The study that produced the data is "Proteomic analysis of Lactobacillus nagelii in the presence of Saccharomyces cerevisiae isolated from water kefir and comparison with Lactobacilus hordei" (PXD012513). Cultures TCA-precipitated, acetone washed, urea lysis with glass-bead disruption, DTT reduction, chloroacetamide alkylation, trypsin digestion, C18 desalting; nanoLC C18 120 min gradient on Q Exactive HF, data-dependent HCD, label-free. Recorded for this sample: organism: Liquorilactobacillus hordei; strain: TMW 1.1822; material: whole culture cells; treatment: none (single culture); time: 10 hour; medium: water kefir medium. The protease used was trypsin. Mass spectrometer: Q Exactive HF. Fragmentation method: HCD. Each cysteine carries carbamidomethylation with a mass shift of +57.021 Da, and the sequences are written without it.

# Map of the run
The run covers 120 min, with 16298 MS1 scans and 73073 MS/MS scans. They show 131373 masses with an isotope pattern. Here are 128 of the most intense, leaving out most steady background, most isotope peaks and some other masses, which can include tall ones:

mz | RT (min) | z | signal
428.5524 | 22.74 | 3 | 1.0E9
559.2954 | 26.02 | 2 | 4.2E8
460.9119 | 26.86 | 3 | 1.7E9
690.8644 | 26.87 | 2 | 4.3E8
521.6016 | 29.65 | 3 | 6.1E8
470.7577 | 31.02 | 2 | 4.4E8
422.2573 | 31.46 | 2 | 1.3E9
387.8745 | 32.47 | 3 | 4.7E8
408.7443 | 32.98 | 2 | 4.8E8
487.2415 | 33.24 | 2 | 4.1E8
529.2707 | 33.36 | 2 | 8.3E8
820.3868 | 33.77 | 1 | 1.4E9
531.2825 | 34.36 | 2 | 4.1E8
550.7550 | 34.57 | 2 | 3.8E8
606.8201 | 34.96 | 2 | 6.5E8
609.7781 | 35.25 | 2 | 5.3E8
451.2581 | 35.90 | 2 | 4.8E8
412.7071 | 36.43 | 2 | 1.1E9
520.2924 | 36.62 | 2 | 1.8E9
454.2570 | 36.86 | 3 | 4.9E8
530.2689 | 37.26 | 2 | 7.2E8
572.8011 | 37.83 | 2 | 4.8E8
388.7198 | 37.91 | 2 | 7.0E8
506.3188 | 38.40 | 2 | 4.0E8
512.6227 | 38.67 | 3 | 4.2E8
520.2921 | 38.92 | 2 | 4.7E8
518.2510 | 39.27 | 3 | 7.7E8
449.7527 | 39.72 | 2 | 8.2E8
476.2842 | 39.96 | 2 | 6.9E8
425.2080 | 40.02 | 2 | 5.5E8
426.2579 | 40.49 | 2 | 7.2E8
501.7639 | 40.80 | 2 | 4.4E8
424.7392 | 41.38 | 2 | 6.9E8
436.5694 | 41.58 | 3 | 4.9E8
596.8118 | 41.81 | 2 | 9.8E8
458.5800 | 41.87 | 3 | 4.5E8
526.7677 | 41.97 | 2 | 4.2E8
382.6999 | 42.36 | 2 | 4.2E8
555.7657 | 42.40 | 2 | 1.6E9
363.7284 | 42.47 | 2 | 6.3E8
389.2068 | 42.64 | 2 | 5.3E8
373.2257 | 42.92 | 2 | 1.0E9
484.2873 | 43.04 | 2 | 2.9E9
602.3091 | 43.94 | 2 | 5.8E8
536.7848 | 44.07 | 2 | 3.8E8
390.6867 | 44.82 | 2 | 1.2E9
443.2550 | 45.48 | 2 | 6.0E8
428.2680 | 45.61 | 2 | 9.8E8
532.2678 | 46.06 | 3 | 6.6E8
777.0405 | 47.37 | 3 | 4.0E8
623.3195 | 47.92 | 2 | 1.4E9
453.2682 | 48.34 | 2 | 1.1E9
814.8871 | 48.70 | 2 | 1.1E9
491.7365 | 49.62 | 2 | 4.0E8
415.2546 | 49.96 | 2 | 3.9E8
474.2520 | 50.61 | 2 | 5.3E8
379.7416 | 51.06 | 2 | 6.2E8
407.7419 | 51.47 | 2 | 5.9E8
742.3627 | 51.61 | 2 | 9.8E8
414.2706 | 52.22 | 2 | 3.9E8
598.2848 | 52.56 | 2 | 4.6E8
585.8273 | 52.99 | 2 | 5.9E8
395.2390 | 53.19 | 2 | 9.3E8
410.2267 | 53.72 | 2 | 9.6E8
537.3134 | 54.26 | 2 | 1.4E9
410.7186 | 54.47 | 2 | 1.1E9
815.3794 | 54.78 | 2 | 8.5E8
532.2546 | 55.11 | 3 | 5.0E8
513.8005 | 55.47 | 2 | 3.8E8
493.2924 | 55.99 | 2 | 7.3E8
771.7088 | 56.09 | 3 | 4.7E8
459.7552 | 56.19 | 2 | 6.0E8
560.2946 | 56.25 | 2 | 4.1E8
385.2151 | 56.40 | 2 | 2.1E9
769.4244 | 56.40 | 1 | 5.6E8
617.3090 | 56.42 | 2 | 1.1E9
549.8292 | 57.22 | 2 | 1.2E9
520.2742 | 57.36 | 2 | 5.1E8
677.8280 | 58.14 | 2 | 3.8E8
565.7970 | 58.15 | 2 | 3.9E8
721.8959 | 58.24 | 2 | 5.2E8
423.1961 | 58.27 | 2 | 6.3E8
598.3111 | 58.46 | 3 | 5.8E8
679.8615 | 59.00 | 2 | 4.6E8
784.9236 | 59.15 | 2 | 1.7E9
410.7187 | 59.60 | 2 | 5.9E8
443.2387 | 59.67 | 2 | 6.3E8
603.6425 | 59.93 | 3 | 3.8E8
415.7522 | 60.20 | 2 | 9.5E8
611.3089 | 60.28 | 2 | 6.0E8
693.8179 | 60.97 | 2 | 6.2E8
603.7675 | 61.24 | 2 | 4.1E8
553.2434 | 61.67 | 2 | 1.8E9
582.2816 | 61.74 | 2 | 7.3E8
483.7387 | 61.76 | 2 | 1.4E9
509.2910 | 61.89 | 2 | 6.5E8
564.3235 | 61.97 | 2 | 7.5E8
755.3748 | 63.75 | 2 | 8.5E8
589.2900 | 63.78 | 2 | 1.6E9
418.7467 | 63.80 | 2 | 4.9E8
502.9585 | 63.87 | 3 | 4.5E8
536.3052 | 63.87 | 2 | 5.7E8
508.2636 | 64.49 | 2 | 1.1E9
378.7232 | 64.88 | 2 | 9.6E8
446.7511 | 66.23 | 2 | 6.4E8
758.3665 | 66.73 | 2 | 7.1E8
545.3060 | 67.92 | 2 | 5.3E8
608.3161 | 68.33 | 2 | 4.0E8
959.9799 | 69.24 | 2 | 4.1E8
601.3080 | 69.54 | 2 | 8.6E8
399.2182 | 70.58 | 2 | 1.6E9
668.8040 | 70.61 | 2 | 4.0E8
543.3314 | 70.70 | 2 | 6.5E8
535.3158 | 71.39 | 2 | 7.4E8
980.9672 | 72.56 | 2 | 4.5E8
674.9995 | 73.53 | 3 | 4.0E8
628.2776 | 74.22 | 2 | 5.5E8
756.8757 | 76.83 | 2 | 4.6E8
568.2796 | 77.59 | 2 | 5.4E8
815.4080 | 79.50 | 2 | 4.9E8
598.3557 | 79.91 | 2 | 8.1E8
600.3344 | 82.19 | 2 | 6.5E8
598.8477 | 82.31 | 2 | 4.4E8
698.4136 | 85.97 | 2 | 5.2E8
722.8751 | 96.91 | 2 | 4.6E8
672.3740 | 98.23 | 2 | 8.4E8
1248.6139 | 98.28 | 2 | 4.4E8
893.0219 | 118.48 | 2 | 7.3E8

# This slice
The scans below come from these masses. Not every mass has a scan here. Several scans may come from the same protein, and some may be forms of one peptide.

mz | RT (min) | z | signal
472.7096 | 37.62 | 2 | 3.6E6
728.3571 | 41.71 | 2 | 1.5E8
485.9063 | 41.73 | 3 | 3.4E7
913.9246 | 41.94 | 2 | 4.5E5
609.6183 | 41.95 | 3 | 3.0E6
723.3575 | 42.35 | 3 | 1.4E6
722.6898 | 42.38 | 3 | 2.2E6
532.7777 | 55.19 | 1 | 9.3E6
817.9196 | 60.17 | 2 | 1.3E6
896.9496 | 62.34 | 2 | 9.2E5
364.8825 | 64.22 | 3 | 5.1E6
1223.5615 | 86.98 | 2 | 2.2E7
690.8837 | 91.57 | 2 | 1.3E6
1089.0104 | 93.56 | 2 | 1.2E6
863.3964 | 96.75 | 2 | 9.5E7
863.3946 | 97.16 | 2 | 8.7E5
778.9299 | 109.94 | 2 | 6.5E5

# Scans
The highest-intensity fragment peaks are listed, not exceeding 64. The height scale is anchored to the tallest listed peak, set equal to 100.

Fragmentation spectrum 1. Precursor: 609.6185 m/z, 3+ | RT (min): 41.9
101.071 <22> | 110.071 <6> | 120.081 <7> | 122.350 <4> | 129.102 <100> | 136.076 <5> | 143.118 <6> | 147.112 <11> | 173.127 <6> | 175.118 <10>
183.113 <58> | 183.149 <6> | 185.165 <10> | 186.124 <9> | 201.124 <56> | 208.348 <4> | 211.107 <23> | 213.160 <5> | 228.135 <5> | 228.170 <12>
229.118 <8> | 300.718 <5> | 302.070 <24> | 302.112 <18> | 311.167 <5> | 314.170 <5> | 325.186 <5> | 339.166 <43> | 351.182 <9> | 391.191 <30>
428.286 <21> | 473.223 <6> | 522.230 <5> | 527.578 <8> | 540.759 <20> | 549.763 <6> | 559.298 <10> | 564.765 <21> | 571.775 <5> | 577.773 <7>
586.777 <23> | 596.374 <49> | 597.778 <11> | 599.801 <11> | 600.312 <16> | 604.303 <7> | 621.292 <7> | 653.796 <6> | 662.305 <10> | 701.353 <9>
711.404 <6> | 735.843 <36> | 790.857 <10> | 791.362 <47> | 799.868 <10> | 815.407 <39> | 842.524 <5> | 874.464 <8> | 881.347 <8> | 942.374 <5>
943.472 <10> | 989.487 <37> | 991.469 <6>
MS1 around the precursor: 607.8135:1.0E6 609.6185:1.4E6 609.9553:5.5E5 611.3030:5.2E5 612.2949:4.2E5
Plausible peptides:
1. EVQFENHQGGPNVSER [very high]
Explained peaks:
201.124: a(2)
791.362: y(14)-NH3++
339.166: b(3)-H2O
815.407: y(8)
735.843: y(13)++
391.191: y(3)
211.107: b(2)-H2O
101.071: immonium Q
540.759: y(10)++
597.778: y(11)++
943.472: y(9)
790.857: y(14)-H2O++
799.868: y(14)++
662.305: y(12)++
175.118: y(1)
701.353: y(6)
351.182: y(6)++
229.118: b(2)
604.303: y(5)
120.081: immonium F
653.796: y(12)-NH3++
110.071: immonium H
228.135: int(VQ)
Probable co-eluting peptide: VKDYDPAPAIK (2+), giving y(1) 147.112, b(2) 228.170, y(4) 428.286, y(6) 596.374, y(7) 711.404, y(8) 874.464, y(9) 989.487

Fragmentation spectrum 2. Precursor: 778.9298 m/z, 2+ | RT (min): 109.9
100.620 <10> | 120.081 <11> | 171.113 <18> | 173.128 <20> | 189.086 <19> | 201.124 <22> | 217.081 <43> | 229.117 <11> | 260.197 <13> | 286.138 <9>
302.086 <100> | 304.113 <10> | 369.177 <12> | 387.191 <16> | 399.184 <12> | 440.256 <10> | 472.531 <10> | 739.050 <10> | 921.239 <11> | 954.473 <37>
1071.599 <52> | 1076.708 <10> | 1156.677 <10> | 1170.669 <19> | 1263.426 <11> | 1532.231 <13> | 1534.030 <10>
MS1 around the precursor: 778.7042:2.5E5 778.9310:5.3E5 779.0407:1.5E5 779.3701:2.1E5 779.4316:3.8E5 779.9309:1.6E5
Plausible peptides:
1. GLDTVEQNLDVLLK [high]
Explained peaks:
1071.599: y(9)
1170.669: y(10)
171.113: b(2)
387.191: b(4)
260.197: y(2)
369.177: b(4)-H2O
286.138: b(3)

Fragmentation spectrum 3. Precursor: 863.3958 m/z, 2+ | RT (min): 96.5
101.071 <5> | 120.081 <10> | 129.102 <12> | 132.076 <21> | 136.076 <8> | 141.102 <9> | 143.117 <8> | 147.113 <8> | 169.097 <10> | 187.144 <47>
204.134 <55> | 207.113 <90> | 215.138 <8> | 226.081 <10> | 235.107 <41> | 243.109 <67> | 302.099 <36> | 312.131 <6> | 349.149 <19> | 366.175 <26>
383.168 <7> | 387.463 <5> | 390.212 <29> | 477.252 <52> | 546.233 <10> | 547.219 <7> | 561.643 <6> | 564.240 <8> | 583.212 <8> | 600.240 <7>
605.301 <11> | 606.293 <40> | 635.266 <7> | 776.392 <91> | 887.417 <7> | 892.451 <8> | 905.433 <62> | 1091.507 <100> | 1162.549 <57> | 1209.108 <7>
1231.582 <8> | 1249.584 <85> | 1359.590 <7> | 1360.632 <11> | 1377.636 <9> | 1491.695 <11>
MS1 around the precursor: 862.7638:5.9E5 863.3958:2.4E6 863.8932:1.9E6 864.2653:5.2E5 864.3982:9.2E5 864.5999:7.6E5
Plausible peptides:
1. SFNQSAWEGLESWGK [very high]
Explained peaks:
1091.507: y(9)
776.392: y(7)
207.113: a(2)
1249.584: y(11)
243.109: int(NQ)
905.433: y(8)
1162.549: y(10)
204.134: y(2)
235.107: b(2)
606.293: y(5)
390.212: y(3)
349.149: b(3)
129.102: y(1)-H2O
1491.695: y(13)
120.081: immonium F
546.233: b(5)-H2O
1377.636: y(12)
564.240: b(5)
147.113: y(1)
1231.582: y(11)-H2O
547.219: b(5)-NH3
887.417: y(8)-H2O
101.071: immonium Q

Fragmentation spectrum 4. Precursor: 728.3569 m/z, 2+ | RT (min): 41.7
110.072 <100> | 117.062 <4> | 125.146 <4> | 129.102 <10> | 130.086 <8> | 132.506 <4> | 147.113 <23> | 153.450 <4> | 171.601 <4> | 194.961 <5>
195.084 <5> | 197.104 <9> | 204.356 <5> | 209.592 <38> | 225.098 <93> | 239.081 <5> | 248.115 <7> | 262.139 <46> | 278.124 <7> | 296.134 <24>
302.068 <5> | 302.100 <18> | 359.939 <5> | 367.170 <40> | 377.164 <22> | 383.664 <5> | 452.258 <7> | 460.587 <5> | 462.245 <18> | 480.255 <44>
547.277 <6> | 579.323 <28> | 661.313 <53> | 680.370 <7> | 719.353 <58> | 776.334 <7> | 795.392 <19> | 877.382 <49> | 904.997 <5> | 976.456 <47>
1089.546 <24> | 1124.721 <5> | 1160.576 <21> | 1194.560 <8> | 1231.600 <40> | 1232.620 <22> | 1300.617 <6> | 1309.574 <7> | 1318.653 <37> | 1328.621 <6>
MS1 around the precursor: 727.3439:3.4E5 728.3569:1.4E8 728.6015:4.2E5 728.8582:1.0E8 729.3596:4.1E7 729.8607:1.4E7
Plausible peptides:
1. HSAALVTDGGGIDDK [very high]
Explained peaks:
110.072: immonium H
225.098: b(2)
719.353: p-H2O++
661.313: y(7)
877.382: y(9)
976.456: y(10)
262.139: y(2)
480.255: b(5)
1231.600: y(13)
367.170: b(4)
1318.653: y(14)
579.323: b(6)
1089.546: y(11)
296.134: b(3)
147.113: y(1)
377.164: y(3)
1160.576: y(12)
795.392: b(8)
462.245: b(5)-H2O
129.102: y(1)-H2O
197.104: a(2)
1194.560: b(13)
130.086: y(1)-NH3
278.124: b(3)-H2O
680.370: b(7)
776.334: y(8)
452.258: a(5)
547.277: y(5)
1300.617: y(14)-H2O

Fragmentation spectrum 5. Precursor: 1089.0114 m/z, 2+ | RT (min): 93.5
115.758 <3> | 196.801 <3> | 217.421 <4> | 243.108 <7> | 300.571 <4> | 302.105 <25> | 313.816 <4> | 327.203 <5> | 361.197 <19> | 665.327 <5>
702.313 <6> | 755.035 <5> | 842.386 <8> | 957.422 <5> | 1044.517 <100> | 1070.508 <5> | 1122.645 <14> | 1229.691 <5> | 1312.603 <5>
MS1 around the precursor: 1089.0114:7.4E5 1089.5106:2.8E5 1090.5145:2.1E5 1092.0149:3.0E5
Plausible peptides:
1. QNIGGFTFGNAIDGSYVDSSK [high]
Explained peaks:
842.386: y(8)
243.108: b(2)
1070.508: y(10)
1312.603: y(13)
957.422: y(9)

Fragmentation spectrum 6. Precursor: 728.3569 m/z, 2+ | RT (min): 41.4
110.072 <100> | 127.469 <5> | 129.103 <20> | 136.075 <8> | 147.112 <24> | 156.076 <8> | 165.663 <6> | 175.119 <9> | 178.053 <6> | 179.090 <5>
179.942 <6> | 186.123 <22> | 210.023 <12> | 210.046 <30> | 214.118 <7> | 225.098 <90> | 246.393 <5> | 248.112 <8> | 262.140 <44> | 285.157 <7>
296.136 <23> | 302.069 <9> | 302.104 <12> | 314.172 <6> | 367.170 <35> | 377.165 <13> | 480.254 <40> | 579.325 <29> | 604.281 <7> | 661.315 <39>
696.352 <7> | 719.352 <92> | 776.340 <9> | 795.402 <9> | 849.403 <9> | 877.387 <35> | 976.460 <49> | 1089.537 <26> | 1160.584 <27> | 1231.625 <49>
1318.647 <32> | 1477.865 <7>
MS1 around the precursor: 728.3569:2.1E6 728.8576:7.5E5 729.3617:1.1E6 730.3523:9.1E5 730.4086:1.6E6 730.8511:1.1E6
Same precursor as scan 4 and at about the same time. The peaks in common include scan 4's y(7), y(8), y(9), y(10), y(11), y(12), y(13) and y(14).
Plausible peptides:
1. HSAALVTDGGGIDDK [very high]
Explained peaks:
110.072: immonium H
719.352: p-H2O++
225.098: b(2)
1231.625: y(13)
976.460: y(10)
262.140: y(2)
480.254: b(5)
661.315: y(7)
877.387: y(9)
367.170: b(4)
1318.647: y(14)
579.325: b(6)
1160.584: y(12)
1089.537: y(11)
147.112: y(1)
296.136: b(3)
129.103: y(1)-H2O
377.165: y(3)
776.340: y(8)
795.402: b(8)
285.157: int(GGGI)

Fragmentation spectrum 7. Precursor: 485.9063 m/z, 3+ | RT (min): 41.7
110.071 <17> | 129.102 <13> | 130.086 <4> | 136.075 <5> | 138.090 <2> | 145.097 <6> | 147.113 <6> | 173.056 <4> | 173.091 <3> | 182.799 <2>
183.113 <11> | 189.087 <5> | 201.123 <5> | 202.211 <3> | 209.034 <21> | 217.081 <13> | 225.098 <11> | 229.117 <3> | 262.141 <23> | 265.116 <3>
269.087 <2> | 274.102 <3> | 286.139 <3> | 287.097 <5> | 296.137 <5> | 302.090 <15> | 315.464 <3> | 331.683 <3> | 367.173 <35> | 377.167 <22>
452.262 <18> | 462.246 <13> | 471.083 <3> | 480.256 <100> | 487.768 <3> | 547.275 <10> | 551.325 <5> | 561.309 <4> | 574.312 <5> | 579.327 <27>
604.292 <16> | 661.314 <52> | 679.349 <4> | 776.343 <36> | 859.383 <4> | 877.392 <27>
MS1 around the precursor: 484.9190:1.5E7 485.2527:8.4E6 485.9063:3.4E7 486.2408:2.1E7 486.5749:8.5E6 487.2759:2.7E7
The same neutral mass as scan 4, at another charge and at about the same time. The peaks in common include scan 4's b(6), y(1), y(2), y(3), y(5), y(7), y(8) and y(9).
Plausible peptides:
1. HSAALVTDGGGIDDK [very high]
Explained peaks:
480.256: b(5)
661.314: y(7)
776.343: y(8)
367.173: b(4)
579.327: b(6)
877.392: y(9)
262.141: y(2)
377.167: y(3)
452.262: a(5)
110.071: immonium H
604.292: y(6)
462.246: b(5)-H2O
217.081: int(TD)
129.102: y(1)-H2O
225.098: b(2)
183.113: int(VT-H2O)
547.275: y(5)
147.113: y(1)
189.087: y(3)++
287.097: int(DGGG)
201.123: int(VT)
296.137: b(3)
130.086: y(1)-NH3
859.383: y(9)-H2O
561.309: b(6)-H2O
173.056: int(DG)
274.102: int(TDG)
286.139: int(GID)
331.683: b(7)-H2O++
229.117: int(ID)

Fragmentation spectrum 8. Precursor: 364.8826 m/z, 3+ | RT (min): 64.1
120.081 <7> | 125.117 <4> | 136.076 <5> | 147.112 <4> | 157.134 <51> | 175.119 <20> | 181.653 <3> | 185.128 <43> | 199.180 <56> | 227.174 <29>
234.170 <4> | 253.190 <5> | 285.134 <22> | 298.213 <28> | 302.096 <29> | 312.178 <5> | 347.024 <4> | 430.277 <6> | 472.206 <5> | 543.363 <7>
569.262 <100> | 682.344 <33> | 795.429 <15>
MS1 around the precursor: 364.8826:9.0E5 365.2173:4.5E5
Plausible peptides:
1. IAIIIPCHR [very high]
Explained peaks:
569.262: y(4)
199.180: int(II-CO)
157.134: a(2)
185.128: b(2)
682.344: y(5)
227.174: int(II)
298.213: b(3)
285.134: y(4)++
175.119: y(1)
795.429: y(6)
312.178: y(2)
472.206: y(3)

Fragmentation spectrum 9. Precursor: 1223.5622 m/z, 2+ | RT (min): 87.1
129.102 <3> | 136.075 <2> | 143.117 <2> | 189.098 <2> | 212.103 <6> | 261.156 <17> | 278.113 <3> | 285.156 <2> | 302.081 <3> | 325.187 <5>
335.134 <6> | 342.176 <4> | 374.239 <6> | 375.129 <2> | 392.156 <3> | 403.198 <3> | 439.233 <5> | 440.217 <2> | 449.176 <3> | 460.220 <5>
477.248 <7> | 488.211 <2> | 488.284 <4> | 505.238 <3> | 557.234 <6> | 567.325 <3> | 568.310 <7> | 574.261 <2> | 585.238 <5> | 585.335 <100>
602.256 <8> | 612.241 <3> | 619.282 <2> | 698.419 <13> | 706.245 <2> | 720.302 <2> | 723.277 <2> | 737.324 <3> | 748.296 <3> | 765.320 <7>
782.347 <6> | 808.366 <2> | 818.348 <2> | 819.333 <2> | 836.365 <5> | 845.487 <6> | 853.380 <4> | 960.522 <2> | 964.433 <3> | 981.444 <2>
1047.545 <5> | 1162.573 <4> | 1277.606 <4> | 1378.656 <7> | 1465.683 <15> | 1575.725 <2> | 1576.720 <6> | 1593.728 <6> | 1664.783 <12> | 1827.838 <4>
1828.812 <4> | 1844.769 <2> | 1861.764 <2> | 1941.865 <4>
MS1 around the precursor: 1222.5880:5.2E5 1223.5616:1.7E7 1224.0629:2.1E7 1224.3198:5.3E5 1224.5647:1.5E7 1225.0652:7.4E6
Plausible peptides:
1. GINGYNYAQSTDDSDFLPNINK [very high]
Explained peaks:
585.335: y(5)
261.156: y(2)
1465.683: y(13)
698.419: y(6)
1664.783: y(15)
602.256: b(6)-NH3
1378.656: y(12)
765.320: b(7)-NH3
477.248: a(5)
568.310: y(5)-NH3
374.239: y(3)
1576.720: y(14)-NH3
212.103: int(PN)
335.134: int(NGY)
1593.728: y(14)
845.487: y(7)
782.347: b(7)
1047.545: y(9)
439.233: int(PNIN)
325.187: int(LPN)
836.365: b(8)-NH3
1162.573: y(10)
1277.606: y(11)
1827.838: y(16)
853.380: b(8)
342.176: b(4)
1941.865: y(17)
488.284: y(4)
278.113: int(YN)
449.176: int(NGYN)
505.238: b(5)
129.102: y(1)-H2O
981.444: b(9)
619.282: b(6)
285.156: b(3)
960.522: y(8)
143.117: a(2)
1861.764: b(17)
488.211: b(5)-NH3
136.075: immonium Y
1844.769: b(17)-NH3
1575.725: y(14)-H2O

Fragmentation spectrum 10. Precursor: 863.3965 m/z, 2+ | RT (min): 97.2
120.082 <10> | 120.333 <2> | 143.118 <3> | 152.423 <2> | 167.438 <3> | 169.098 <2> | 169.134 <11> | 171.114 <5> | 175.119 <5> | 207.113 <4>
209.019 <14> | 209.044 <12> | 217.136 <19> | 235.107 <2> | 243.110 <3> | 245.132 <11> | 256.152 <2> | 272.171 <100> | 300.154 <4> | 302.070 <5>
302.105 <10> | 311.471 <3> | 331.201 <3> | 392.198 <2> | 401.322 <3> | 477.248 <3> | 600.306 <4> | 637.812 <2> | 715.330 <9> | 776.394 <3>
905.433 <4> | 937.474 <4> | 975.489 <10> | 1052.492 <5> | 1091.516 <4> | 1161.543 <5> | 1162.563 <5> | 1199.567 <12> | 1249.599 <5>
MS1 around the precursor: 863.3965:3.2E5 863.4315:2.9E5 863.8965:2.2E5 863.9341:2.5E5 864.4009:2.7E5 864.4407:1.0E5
Same precursor as scan 3. Shared peaks include scan 3's b(2), y(7), y(8), y(9), y(10) and y(11).
Plausible peptides:
1. SFNQSAWEGLESWGK [high]
Explained peaks:
120.082: immonium F
1162.563: y(10)
1249.599: y(11)
207.113: a(2)
905.433: y(8)
1091.516: y(9)
776.394: y(7)
477.248: y(4)
235.107: b(2)

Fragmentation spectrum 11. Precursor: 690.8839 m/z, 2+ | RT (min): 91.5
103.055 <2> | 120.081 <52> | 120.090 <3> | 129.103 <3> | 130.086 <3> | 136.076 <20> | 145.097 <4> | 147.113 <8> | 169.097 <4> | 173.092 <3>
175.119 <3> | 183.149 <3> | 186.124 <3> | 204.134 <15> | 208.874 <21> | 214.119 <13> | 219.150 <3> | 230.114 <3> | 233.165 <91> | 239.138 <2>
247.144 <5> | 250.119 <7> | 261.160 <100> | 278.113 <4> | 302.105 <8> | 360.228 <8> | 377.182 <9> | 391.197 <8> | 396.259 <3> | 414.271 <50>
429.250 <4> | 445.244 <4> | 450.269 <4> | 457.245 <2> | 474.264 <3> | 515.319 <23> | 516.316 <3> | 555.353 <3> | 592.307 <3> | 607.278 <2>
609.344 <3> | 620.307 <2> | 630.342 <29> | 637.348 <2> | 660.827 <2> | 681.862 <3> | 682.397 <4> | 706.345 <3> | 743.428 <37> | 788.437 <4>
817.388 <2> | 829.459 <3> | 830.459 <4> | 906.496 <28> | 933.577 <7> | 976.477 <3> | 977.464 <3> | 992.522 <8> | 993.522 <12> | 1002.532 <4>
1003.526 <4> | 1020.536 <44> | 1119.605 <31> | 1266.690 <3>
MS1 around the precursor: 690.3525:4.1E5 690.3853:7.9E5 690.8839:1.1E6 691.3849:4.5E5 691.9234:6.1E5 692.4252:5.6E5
Plausible peptides:
1. LFVNYIDTPIGK picked at isotope +1 [very high]
Explained peaks:
261.160: b(2)
233.165: a(2)
120.081: immonium F
414.271: y(4)
1020.536: y(9)
743.428: y(7)
1119.605: y(10)
630.342: y(6)
906.496: y(8)
515.319: y(5)
136.076: immonium Y
204.134: y(2)
214.119: int(VN)
377.182: int(VNY)
147.113: y(1)
391.197: int(NYI)
360.228: b(3)
250.119: int(NY-CO)
247.144: int(FV)
278.113: int(NY)
1002.532: y(9)-H2O
129.103: y(1)-H2O
219.150: int(FV-CO)
130.086: y(1)-NH3
396.259: y(4)-H2O
681.862: p-NH3++
186.124: y(2)-H2O
457.245: b(4)-NH3
620.307: b(5)-NH3

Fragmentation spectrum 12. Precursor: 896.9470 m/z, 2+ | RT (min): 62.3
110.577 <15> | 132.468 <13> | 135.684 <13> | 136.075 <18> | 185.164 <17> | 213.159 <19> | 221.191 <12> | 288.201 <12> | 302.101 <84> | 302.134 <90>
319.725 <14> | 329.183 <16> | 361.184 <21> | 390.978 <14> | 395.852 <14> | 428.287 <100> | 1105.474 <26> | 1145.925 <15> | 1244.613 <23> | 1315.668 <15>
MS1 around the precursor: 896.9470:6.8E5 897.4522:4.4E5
Plausible peptides: not identified

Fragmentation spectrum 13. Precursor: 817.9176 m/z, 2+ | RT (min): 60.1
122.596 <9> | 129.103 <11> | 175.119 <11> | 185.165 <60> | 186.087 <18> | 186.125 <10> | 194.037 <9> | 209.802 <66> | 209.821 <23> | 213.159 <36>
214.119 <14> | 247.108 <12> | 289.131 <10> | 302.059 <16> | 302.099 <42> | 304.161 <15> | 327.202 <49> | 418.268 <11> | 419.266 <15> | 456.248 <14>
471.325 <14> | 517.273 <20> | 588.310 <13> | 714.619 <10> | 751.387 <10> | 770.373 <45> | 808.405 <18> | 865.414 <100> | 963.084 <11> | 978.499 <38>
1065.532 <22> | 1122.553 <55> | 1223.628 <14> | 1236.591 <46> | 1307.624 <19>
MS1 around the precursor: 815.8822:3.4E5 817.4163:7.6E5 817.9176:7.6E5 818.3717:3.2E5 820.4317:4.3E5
Plausible peptides:
1. VINANGSLGGYAGGVER picked at isotope +1 [very high]
Explained peaks:
865.414: y(9)
185.165: a(2)
1122.553: y(12)
327.202: b(3)
1236.591: y(13)
978.499: y(10)
213.159: b(2)
1065.532: y(11)
517.273: y(5)
1307.624: y(14)
186.087: int(NA)
304.161: y(2)
214.119: int(GGV)
588.310: y(6)
175.119: y(1)

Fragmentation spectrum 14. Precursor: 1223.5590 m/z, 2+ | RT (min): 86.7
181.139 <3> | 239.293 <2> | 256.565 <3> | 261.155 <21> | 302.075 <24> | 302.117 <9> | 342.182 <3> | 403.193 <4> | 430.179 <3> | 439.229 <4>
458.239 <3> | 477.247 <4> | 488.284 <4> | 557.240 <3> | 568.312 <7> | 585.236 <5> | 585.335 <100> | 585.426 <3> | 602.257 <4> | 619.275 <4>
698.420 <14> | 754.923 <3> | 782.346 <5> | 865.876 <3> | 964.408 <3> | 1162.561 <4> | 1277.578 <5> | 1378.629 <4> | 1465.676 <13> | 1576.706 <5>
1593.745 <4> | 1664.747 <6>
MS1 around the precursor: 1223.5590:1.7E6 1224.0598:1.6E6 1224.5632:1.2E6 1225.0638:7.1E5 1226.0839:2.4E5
Same precursor as scan 9 and at about the same time. Recurring here: scan 9's y(4), y(5), y(6), y(10), y(12), y(13), y(14) and y(15).
Plausible peptides:
1. GINGYNYAQSTDDSDFLPNINK [very high]
Explained peaks:
585.335: y(5)
261.155: y(2)
698.420: y(6)
1465.676: y(13)
568.312: y(5)-NH3
1664.747: y(15)
782.346: b(7)
1576.706: y(14)-NH3
1277.578: y(11)
439.229: int(PNIN)
488.284: y(4)
602.257: b(6)-NH3
1378.629: y(12)
1162.561: y(10)
619.275: b(6)
1593.745: y(14)
964.408: b(9)-NH3
342.182: b(4)

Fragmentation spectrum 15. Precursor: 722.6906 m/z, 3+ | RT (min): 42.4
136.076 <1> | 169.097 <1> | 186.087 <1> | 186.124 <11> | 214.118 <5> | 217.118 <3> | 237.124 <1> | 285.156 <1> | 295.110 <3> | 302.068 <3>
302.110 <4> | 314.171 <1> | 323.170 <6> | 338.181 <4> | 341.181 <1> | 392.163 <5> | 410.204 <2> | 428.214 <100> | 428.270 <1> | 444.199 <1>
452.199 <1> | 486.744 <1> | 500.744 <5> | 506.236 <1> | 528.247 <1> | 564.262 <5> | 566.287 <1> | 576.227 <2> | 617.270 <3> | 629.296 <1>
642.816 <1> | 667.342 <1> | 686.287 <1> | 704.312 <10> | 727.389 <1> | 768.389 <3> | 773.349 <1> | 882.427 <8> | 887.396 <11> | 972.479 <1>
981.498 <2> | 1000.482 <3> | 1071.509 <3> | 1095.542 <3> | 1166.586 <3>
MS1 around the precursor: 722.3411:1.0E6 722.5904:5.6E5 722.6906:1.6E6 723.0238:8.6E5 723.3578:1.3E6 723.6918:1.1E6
Plausible peptides:
1. RQENTSGNIANVNTTGYQAK [very high]
Explained peaks:
887.396: b(8)
882.427: y(8)
500.744: b(9)++
1095.542: y(10)
768.389: y(7)
1071.509: b(10)
1166.586: y(11)
1000.482: b(9)
981.498: y(9)
444.199: b(8)++
285.156: int(GNI)
972.479: a(9)
629.296: b(5)
642.816: b(12)++
667.342: y(6)
528.247: b(4)
136.076: immonium Y
566.287: y(5)
773.349: b(7)

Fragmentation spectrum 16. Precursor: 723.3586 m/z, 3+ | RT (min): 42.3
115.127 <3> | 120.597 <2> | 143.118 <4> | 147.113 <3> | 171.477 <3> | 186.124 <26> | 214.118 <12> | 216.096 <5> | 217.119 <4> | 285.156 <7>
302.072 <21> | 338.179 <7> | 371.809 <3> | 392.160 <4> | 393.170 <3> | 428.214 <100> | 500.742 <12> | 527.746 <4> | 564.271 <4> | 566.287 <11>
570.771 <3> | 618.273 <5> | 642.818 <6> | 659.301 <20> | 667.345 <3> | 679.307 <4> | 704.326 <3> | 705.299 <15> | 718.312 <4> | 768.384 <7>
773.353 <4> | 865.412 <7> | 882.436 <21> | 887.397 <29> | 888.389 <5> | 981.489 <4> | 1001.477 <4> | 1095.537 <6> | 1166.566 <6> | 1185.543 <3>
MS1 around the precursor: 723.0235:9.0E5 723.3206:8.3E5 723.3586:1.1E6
Plausible peptides:
1. RQENTSGNIANVNTTGYQAK picked at isotope +2 [very high]
Explained peaks:
887.397: b(8)
882.436: y(8)
500.742: b(9)++
566.287: y(5)
768.384: y(7)
285.156: int(GNI)
865.412: y(8)-NH3
642.818: b(12)++
1095.537: y(10)
1166.566: y(11)
773.353: b(7)
1001.477: b(19)-H2O++
981.489: y(9)
527.746: b(10)-NH3++
1185.543: b(11)
147.113: y(1)
667.345: y(6)

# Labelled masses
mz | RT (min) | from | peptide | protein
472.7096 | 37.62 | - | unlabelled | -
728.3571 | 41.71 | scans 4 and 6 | HSAALVTDGGGIDDK | BMP family ABC transporter substrate-binding protein (A0A3Q8CY96)
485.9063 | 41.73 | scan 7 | HSAALVTDGGGIDDK | BMP family ABC transporter substrate-binding protein (A0A3Q8CY96)
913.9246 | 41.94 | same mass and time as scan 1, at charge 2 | EVQFENHQGGPNVSER | Flagellar hook-basal body protein (A0A3Q8CKX2)
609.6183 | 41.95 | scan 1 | EVQFENHQGGPNVSER | Flagellar hook-basal body protein (A0A3Q8CKX2)
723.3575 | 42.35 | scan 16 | RQENTSGNIANVNTTGYQAK picked at isotope +2 | Flagellar hook-basal body protein (A0A3Q8CKX2)
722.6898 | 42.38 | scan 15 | RQENTSGNIANVNTTGYQAK | Flagellar hook-basal body protein (A0A3Q8CKX2)
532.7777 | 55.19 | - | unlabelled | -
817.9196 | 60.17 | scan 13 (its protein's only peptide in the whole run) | VINANGSLGGYAGGVER picked at isotope +1 | methylated-DNA--[protein]-cysteine S-methyltransferase (A0A3S6QMB6) (rests on one peptide)
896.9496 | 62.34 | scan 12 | unlabelled | -
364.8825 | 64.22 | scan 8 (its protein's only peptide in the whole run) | IAIIIPCHR | methylated-DNA--[protein]-cysteine S-methyltransferase (A0A3S6QMB6) (rests on one peptide)
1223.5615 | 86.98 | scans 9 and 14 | GINGYNYAQSTDDSDFLPNINK | BMP family ABC transporter substrate-binding protein (A0A3Q8CY96)
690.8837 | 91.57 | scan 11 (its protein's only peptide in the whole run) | LFVNYIDTPIGK picked at isotope +1 | methylated-DNA--[protein]-cysteine S-methyltransferase (A0A3S6QMB6) (rests on one peptide)
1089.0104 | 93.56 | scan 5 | QNIGGFTFGNAIDGSYVDSSK | Flagellar hook-basal body protein (A0A3Q8CKX2)
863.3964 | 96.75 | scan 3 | SFNQSAWEGLESWGK | BMP family ABC transporter substrate-binding protein (A0A3Q8CY96)
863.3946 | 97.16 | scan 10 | SFNQSAWEGLESWGK | BMP family ABC transporter substrate-binding protein (A0A3Q8CY96)
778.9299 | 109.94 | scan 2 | GLDTVEQNLDVLLK | Flagellar hook-basal body protein (A0A3Q8CKX2)

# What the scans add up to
- Scans 1, 2, 5, 15 and 16: 4 peptides of Flagellar hook-basal body protein (BSQ49_10925, A0A3Q8CKX2, Liquorilactobacillus hordei). These scans cover residues 4-37 and 46-82 of its 234 residues.
- Scans 3, 4, 6, 7, 9, 10 and 14: 3 peptides of BMP family ABC transporter substrate-binding protein (BSQ49_11380, A0A3Q8CY96, Liquorilactobacillus hordei). These scans cover residues 34-63 and 70-91 of its 340 residues.
- Scans 8, 11 and 13: 3 peptides of methylated-DNA--[protein]-cysteine S-methyltransferase (BSQ49_02165, A0A3S6QMB6, Liquorilactobacillus hordei). These scans cover residues 3-14 and 131-156 of its 171 residues.